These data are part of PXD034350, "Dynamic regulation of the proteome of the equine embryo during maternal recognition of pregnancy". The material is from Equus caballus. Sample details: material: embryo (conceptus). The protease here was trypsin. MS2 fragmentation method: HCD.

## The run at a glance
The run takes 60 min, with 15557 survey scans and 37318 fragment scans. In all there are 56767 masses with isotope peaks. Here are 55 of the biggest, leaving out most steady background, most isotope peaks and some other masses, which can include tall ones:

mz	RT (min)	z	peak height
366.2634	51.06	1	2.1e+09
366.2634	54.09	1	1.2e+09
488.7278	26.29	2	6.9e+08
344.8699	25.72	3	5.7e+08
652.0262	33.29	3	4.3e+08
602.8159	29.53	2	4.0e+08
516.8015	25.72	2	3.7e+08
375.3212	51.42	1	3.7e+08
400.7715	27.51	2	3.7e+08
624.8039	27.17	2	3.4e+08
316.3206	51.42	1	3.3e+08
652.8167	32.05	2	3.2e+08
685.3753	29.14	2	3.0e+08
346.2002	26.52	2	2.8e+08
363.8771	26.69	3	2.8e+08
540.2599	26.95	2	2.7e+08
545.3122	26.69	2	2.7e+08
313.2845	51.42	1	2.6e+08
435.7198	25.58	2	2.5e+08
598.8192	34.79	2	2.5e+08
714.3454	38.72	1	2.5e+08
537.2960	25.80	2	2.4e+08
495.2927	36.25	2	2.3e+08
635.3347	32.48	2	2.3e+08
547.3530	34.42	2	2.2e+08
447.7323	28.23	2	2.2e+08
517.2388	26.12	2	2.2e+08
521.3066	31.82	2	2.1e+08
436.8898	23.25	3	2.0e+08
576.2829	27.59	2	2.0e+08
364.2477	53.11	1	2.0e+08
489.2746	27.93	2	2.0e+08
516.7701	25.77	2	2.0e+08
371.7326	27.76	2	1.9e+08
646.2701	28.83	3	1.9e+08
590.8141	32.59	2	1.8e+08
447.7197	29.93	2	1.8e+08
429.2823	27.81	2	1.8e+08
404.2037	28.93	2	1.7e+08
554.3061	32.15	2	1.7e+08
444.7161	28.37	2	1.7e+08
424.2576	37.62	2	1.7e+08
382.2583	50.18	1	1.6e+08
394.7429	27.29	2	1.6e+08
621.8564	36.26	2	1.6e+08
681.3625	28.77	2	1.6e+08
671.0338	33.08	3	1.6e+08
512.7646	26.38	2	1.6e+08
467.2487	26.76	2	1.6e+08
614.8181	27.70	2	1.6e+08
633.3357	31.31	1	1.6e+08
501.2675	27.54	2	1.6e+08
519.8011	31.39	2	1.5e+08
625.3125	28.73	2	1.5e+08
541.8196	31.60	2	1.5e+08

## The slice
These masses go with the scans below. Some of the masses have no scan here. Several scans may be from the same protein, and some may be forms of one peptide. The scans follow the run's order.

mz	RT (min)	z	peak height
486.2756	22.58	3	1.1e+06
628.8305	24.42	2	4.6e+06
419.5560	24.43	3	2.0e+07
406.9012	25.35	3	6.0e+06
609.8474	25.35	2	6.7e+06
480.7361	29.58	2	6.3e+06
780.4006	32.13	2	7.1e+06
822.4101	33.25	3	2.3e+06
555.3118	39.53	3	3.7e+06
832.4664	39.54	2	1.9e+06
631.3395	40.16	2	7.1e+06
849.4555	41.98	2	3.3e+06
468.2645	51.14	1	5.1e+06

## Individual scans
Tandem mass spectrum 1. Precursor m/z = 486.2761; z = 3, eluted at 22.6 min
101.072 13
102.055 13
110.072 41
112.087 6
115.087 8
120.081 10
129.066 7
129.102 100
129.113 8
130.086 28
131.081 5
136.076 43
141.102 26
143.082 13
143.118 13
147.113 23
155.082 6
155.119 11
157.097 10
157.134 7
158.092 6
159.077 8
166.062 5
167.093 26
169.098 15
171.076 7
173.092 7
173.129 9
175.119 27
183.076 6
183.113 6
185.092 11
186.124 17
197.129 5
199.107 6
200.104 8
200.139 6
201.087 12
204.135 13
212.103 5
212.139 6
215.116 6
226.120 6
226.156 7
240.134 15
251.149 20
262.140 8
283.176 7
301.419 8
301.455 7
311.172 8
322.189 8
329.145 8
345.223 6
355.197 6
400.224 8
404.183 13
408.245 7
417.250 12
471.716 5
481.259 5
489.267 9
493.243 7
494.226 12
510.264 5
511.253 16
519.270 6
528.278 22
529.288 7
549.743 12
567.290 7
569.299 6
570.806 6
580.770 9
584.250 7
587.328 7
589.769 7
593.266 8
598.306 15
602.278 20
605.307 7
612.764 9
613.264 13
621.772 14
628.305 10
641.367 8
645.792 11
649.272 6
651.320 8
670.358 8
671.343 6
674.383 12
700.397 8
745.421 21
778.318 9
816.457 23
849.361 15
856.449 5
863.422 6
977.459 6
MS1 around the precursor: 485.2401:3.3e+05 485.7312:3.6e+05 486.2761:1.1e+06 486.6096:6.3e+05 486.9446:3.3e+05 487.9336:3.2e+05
Labelled peaks:
101.072  Imm-Q
102.055  Imm-E
129.102  y1-H2O
130.086  y1-NH3
147.113  y1
183.113  b2-NH3
200.139  b2
262.140  y2
311.172  b3-H2O
489.267  y4
510.264  b5-H2O
511.253  b5-NH3
528.278  b5
641.367  b6
674.383  y5
745.421  y6
816.457  y7
Assignment: KAEAQIAAK(+57.02)NLDK - good
Protein: Aspartate aminotransferase, mitochondrial (GOT2, P08907)

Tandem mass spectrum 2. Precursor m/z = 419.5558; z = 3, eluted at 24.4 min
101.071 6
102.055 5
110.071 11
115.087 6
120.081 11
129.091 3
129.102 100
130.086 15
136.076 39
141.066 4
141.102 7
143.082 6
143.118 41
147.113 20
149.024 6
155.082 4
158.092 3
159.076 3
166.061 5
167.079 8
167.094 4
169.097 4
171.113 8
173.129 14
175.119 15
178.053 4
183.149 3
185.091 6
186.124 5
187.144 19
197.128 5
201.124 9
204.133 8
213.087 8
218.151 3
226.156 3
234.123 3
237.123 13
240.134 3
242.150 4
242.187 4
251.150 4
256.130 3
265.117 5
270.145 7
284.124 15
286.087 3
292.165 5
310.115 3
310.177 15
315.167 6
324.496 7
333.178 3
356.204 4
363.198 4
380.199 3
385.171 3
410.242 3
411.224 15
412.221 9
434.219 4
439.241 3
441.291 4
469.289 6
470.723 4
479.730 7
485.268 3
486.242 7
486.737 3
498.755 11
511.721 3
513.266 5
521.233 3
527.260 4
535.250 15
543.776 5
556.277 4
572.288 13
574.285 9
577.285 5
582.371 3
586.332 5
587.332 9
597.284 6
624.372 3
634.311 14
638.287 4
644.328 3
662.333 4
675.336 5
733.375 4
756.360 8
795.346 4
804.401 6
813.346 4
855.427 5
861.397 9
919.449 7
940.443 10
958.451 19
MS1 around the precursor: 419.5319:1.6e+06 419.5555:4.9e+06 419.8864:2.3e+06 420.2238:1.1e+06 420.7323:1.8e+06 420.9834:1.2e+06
Labelled peaks:
102.055  Imm-E
129.102  y1-H2O
130.086  y1-NH3
136.076  Imm-Y
141.102  b3-H2O++
143.118  a2
147.113  y1
171.113  b2
284.124  int PGE
292.165  y2-H2O
310.177  y2
385.171  int PGET
411.224  y3
412.221  int KPGE
470.723  y8-H2O++
479.730  y8++
543.776  y9++
556.277  y4-H2O
574.285  y4
675.336  y5
861.397  y7
940.443  y8-H2O
958.451  y8
Assignment: AVKPGETYTYK - firm
Protein: Coagulation factor V (F5, F7DZ01)

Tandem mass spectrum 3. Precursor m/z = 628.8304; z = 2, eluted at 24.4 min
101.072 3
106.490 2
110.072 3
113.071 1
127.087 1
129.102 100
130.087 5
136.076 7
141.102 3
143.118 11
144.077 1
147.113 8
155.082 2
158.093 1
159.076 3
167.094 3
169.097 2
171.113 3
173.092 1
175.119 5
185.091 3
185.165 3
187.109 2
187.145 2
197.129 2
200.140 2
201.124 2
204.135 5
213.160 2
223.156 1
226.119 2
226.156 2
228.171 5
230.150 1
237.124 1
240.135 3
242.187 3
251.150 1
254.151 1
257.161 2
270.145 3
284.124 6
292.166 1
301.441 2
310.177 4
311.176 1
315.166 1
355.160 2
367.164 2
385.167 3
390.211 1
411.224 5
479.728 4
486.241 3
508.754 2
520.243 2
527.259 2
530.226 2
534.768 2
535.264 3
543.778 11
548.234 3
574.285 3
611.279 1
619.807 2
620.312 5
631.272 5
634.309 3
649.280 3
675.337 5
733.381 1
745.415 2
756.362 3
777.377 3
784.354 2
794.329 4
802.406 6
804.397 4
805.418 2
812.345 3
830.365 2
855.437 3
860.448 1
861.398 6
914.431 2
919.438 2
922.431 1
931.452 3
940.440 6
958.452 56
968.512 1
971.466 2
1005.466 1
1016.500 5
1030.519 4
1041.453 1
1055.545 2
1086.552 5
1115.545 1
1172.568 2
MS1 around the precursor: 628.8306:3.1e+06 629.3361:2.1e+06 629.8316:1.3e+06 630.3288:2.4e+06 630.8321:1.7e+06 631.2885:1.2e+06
Same neutral mass as scan 2, at another charge and at about the same time. The peaks in common include scan 2's y2, y3, y4, y5, y7, y8, y8++ and y9++.
Labelled peaks:
129.102  y1-H2O
130.087  y1-NH3
136.076  Imm-Y
143.118  a2
147.113  y1
171.113  b2
284.124  int PGE
292.166  y2-H2O
310.177  y2
411.224  y3
479.728  y8++
534.768  y9-H2O++
535.264  y9-NH3++
543.778  y9++
548.234  int PGETY
574.285  y4
620.312  prec-NH3++
649.280  int PGETYT
675.337  y5
861.398  y7
940.440  y8-H2O
958.452  y8
1086.552  y9
Assignment: AVKPGETYTYK - firm
Protein: Coagulation factor V (F5, F7DZ01)

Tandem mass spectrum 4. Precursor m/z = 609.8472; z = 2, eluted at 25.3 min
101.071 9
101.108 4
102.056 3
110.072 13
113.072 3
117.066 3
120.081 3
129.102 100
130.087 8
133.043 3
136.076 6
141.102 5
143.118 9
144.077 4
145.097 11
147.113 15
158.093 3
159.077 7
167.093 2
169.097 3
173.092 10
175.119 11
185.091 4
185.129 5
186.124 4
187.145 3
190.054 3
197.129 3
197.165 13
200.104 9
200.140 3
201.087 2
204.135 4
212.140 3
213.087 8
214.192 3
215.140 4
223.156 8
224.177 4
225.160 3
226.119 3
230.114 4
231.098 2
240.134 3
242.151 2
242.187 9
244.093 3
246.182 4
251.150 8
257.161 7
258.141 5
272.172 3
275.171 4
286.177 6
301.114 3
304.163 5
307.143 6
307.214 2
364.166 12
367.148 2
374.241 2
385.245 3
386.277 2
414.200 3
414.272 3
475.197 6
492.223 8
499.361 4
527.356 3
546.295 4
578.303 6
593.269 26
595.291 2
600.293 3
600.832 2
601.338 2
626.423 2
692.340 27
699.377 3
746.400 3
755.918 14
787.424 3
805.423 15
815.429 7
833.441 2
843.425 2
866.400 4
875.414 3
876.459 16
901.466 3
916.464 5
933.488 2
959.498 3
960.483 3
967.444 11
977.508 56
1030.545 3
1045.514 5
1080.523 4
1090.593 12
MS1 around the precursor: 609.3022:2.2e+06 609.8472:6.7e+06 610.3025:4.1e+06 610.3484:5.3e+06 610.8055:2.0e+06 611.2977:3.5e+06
Labelled peaks:
101.071  Imm-Q
101.108  a1
129.102  y1-H2O
130.087  y1-NH3
133.043  Imm-C(cam)
147.113  y1
214.192  a2
224.177  b2-H2O
225.160  b2-NH3
242.187  b2
286.177  int ITA
307.143  y2
364.166  y3
385.245  int TAIV
386.277  a4
414.272  b4
475.197  y4-NH3
492.223  y4
499.361  a5
527.356  b5
593.269  y5
601.338  prec-NH3++
626.423  b6
692.340  y6
805.423  y7
876.459  y8
959.498  y9-H2O
960.483  y9-NH3
977.508  y9
1090.593  y10
Assignment: KITAIVTQGC(+57.02)K - firm
Protein: Coagulation factor V (F5, F7DZ01)

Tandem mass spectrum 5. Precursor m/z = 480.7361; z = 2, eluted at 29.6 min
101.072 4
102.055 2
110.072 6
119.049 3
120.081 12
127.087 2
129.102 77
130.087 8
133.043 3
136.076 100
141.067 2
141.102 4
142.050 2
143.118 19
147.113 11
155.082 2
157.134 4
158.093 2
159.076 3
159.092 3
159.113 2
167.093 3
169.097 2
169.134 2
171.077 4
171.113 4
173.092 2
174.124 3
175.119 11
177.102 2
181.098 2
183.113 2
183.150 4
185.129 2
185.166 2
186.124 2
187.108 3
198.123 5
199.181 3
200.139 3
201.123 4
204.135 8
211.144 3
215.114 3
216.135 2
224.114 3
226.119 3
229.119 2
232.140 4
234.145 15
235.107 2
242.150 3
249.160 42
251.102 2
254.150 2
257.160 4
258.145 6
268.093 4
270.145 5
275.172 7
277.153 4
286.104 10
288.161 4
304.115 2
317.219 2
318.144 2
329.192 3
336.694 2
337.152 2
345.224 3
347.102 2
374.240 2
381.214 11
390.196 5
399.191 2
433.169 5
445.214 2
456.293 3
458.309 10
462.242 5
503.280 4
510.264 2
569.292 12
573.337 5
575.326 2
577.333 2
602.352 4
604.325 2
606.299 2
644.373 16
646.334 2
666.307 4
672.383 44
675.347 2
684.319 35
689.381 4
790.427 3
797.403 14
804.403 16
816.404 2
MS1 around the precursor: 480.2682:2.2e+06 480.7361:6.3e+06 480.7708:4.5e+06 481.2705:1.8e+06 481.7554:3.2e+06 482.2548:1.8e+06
Labelled peaks:
120.081  Imm-F
129.102  y1-H2O
130.087  y1-NH3
136.076  Imm-Y
147.113  y1
216.135  y2-H2O
234.145  y2
249.160  a2
277.153  b2
286.104  int DST-H2O
304.115  int DST
381.214  y3
390.196  y7-H2O++
569.292  y5
666.307  y6-H2O
684.319  y6
797.403  y7
Assignment: YLDSTFSK - firm
Protein: Coagulation factor V (F5, F7DZ01)

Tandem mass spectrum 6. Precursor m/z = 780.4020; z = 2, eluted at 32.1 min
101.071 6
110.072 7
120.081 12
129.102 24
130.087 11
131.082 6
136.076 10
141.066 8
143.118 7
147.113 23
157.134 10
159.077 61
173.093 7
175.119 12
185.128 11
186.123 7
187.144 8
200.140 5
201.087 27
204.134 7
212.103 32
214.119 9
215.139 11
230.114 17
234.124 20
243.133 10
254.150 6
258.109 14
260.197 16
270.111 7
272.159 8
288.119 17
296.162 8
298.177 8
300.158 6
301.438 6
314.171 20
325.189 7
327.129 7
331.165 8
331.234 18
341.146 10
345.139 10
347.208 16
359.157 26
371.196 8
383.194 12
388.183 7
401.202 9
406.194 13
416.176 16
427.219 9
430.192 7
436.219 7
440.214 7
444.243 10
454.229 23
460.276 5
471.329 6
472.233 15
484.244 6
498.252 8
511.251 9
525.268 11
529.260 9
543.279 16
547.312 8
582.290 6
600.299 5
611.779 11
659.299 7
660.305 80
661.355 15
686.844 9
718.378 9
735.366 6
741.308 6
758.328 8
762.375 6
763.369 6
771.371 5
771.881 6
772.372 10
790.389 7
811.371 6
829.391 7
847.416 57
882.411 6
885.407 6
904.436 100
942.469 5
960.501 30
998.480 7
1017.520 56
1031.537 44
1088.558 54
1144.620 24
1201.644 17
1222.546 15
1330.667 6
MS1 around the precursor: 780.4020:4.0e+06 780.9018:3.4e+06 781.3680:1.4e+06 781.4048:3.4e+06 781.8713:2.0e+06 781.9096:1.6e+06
Labelled peaks:
129.102  y1-H2O
130.087  y1-NH3
131.082  a2
141.066  b2-H2O
147.113  y1
157.134  int LA-CO
159.077  b2
173.093  int AE-CO
185.128  int LA
201.087  int AE
212.103  b3-H2O
215.139  int EL-CO
230.114  b3
243.133  int EL
260.197  y2
270.111  int SAE-H2O
288.119  int SAE
296.162  int AEL-H2O
314.171  int AEL
331.234  y3
341.146  b4-H2O
359.157  b4
401.202  int SAEL
454.229  b5-H2O
460.276  y4
525.268  b6-H2O
543.279  b6
547.312  y5
661.355  y6
771.881  prec-NH3++
847.416  y7
904.436  y8
1017.520  y9
1088.558  y10
1201.644  y11
Assignment: ASAELALGE(+57.02)NSEALK - tentative / ASAE(+57.02)LALGENSEALK - speculative
Protein: Aspartate aminotransferase, mitochondrial (GOT2, P08907), if the peptide is right

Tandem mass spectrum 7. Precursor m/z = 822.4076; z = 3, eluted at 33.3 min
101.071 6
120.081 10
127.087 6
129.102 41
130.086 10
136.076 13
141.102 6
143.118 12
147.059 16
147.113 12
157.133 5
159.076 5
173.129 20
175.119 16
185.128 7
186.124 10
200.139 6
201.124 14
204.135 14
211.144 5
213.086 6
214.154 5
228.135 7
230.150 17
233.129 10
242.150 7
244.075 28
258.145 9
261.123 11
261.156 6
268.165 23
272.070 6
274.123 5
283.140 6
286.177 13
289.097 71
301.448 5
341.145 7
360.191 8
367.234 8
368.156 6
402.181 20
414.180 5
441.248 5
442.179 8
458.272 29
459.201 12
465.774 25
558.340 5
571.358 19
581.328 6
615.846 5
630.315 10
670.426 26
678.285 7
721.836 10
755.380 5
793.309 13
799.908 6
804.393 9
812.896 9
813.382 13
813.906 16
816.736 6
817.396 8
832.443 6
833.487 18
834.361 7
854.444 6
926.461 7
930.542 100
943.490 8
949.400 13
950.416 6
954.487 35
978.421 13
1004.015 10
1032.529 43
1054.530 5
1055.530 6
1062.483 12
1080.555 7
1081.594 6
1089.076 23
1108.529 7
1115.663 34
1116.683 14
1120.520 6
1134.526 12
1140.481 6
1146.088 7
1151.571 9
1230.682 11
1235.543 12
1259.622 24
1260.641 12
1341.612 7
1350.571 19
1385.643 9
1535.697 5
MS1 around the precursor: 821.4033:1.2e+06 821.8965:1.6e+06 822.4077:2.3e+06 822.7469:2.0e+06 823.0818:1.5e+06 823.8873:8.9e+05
Labelled peaks:
136.076  Imm-Y
175.119  y1
228.135  int VGA
272.070  b2-H2O
360.191  int PYV
441.248  y4-NH3
442.179  b4-H2O
458.272  y4
465.774  y8++
558.340  y10++
571.358  y5
670.426  y6
799.908  y14-NH3++
816.736  prec-NH3+++
833.487  y7
930.542  y8
1115.663  y10
1350.571  b12
1535.697  b14
Assignment: (+27.99)-M(+15.99)NLGVGAYRDDNGKPYVLPSVR - speculative
Protein: Aspartate aminotransferase, mitochondrial (GOT2, P08907), if the peptide is right

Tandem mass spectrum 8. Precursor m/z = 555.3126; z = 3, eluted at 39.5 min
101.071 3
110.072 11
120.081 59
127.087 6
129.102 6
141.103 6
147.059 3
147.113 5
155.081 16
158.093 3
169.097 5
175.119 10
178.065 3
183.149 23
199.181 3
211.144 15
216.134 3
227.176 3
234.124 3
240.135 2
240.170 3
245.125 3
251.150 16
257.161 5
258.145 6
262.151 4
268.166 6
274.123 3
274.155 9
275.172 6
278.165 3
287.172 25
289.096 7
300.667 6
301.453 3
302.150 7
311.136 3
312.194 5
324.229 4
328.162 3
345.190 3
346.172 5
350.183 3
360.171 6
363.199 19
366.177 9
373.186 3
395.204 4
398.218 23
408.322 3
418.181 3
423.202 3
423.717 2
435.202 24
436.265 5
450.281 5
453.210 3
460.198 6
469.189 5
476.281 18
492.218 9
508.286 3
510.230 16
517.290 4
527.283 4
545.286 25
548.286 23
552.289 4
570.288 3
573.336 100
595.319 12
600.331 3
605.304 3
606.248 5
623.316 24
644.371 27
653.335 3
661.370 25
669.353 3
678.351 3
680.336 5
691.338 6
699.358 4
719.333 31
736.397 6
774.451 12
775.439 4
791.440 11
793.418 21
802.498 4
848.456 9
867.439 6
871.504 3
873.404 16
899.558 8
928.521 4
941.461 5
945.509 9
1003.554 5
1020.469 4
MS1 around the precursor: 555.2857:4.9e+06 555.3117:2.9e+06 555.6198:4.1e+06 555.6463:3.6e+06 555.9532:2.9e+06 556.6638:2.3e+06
Labelled peaks:
101.071  Imm-Q
110.072  Imm-H
129.102  y1-H2O
147.113  y1
257.161  y2-H2O
258.145  y2-NH3
268.166  int IGP
275.172  y2
324.229  int PLL
366.177  b3
395.204  int IHSG
418.181  y3-NH3
435.202  y3
453.210  b4
492.218  b5-H2O
510.230  b5
548.286  y4
595.319  a6
605.304  b6-H2O
623.316  b6
661.370  y5
736.397  b7
774.451  y6
793.418  b8
871.504  y7
928.521  y8
1003.554  b10
Assignment: DIHSGLIGPLLIC(+57.02)QK - firm
Protein: Coagulation factor V (F5, F7DZ01)

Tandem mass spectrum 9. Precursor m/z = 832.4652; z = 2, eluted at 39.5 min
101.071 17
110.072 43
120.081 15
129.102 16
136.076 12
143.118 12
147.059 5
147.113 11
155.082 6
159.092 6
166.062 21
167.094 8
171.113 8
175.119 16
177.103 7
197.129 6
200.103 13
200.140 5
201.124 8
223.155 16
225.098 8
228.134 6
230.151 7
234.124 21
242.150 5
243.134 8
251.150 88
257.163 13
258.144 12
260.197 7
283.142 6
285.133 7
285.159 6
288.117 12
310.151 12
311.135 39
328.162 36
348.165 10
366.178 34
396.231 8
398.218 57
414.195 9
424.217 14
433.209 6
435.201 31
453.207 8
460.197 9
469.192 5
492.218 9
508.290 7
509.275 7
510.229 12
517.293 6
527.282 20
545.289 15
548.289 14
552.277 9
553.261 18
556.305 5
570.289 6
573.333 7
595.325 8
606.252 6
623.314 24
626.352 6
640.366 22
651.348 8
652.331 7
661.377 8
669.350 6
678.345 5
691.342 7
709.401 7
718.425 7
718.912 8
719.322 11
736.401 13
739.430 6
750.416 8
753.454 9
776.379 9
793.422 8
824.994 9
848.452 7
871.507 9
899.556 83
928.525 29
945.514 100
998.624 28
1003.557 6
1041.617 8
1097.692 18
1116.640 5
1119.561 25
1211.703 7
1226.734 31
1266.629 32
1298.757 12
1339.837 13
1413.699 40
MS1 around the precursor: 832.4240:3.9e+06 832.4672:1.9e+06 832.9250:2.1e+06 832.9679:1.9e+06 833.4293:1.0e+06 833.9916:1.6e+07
Same neutral mass as scan 8, at another charge and at about the same time. Shared peaks include that scan's b8, b10, y1, y3, y4, y5, y7 and y8.
Labelled peaks:
101.071  Imm-Q
110.072  Imm-H
129.102  y1-H2O
147.113  y1
201.124  a2
258.144  y2-NH3
348.165  b3-H2O
366.178  b3
435.201  y3
453.207  b4
492.218  b5-H2O
510.229  b5
548.289  y4
623.314  b6
661.377  y5
709.401  y13-H2O++
736.401  b7
750.416  b14-H2O++
793.422  b8
871.507  y7
928.525  y8
1003.557  b10
1041.617  y9
1116.640  b11
1211.703  y11
1298.757  y12
Assignment: DIHSGLIGPLLIC(+57.02)QK - firm
Protein: Coagulation factor V (F5, F7DZ01)

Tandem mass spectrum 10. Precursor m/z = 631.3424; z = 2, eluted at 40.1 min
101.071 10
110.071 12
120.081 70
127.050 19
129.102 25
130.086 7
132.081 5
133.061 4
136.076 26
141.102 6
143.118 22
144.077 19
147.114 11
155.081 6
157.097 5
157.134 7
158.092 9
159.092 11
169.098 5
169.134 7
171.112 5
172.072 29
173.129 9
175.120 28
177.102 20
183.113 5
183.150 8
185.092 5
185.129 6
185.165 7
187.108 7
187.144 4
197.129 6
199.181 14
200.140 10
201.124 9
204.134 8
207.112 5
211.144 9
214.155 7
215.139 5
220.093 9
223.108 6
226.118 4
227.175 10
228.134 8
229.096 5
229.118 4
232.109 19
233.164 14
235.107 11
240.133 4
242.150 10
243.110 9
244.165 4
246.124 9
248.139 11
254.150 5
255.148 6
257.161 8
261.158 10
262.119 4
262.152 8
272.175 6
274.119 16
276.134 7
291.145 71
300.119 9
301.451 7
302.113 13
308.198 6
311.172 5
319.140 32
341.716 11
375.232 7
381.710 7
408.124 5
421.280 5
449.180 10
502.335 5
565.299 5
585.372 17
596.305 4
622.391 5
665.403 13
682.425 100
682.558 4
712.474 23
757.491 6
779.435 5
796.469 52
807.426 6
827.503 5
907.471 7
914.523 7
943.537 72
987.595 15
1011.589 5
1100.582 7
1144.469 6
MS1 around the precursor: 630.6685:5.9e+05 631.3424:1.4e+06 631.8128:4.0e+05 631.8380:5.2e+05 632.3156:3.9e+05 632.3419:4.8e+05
Labelled peaks:
120.081  Imm-F
144.077  a1
158.092  y1-NH3
172.072  b1
173.129  int IS-CO
175.120  y1
183.113  int IS-H2O
183.150  int PI-CO
199.181  int II-CO
201.124  int IS
211.144  int PI
227.175  int II
262.119  int FN
262.152  y2
291.145  a2
302.113  b2-NH3
308.198  int PPI
319.140  b2
341.716  y6++
375.232  y3
421.280  int PPII
449.180  b3-NH3
585.372  y5
665.403  y6-NH3
682.425  y6
779.435  y7-NH3
796.469  y7
943.537  y8
Assignment: (+57.02)-NFFNPPIISR - good
Protein: Coagulation factor V (F5, F7DZ01)

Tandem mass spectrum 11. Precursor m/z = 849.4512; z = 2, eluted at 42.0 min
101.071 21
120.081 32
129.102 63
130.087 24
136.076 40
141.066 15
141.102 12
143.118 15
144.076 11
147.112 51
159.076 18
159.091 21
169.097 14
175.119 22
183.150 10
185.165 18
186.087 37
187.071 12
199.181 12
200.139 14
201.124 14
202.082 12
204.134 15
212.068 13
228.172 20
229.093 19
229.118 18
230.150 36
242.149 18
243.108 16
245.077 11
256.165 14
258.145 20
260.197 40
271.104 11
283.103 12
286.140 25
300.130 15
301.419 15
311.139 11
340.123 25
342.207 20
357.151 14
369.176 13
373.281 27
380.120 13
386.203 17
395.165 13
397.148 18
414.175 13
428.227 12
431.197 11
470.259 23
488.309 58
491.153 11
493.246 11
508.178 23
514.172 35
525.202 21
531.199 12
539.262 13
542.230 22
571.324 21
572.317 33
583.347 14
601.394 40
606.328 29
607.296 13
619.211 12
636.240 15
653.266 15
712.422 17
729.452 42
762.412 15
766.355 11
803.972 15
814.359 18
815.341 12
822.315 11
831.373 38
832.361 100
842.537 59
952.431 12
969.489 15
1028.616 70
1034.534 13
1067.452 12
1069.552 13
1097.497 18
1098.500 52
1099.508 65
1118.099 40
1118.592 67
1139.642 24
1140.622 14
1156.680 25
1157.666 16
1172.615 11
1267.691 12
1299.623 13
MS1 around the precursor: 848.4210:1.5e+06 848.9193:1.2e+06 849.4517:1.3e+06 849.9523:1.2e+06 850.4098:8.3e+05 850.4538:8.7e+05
Labelled peaks:
101.071  Imm-Q
129.102  y1-H2O
130.087  y1-NH3
147.112  y1
159.091  Imm-W
186.087  b2
260.197  y2
283.103  b3-NH3
300.130  b3
357.151  int NNQ
373.281  y3
397.148  b4-NH3
414.175  b4
428.227  int QWL
470.259  int LQID
488.309  y4
525.202  b5-NH3
542.230  b5
601.394  y5
653.266  b6-NH3
712.422  y6-NH3
729.452  y6
842.537  y7
952.431  b8-NH3
1028.616  y8
1139.642  y9-NH3
1156.680  y9
Assignment: ANNNQQWLQIDLLK - firm
Protein: Coagulation factor V (F5, F7DZ01)

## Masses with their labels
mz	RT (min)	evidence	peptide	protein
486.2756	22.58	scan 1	KAEAQIAAK(+57.02)NLDK	GOT2
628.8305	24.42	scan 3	AVKPGETYTYK	Coagulation factor V (F7DZ01)
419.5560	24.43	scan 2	AVKPGETYTYK	Coagulation factor V (F7DZ01)
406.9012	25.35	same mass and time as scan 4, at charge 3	KITAIVTQGC(+57.02)K	Coagulation factor V (F7DZ01)
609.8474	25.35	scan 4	KITAIVTQGC(+57.02)K	Coagulation factor V (F7DZ01)
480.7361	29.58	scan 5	YLDSTFSK	Coagulation factor V (F7DZ01)
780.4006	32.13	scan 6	ASAELALGE(+57.02)NSEALK (uncertain)	GOT2, if the peptide is right
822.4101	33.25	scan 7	(+27.99)-M(+15.99)NLGVGAYRDDNGKPYVLPSVR (only a guess)	GOT2, if the peptide is right
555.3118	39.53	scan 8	DIHSGLIGPLLIC(+57.02)QK	Coagulation factor V (F7DZ01)
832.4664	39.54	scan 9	DIHSGLIGPLLIC(+57.02)QK	Coagulation factor V (F7DZ01)
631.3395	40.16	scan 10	(+57.02)-NFFNPPIISR	Coagulation factor V (F7DZ01)
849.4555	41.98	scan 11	ANNNQQWLQIDLLK	Coagulation factor V (F7DZ01)
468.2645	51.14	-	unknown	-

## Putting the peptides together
- Scans 2, 3, 4, 5, 8, 9, 10 and 11: 6 peptides of Coagulation factor V (F5, F7DZ01). These scans cover residues 473-483, 1665-1672, 1781-1795, 2158-2171, 2174-2184 and 2232-2241 of its 2266 residues.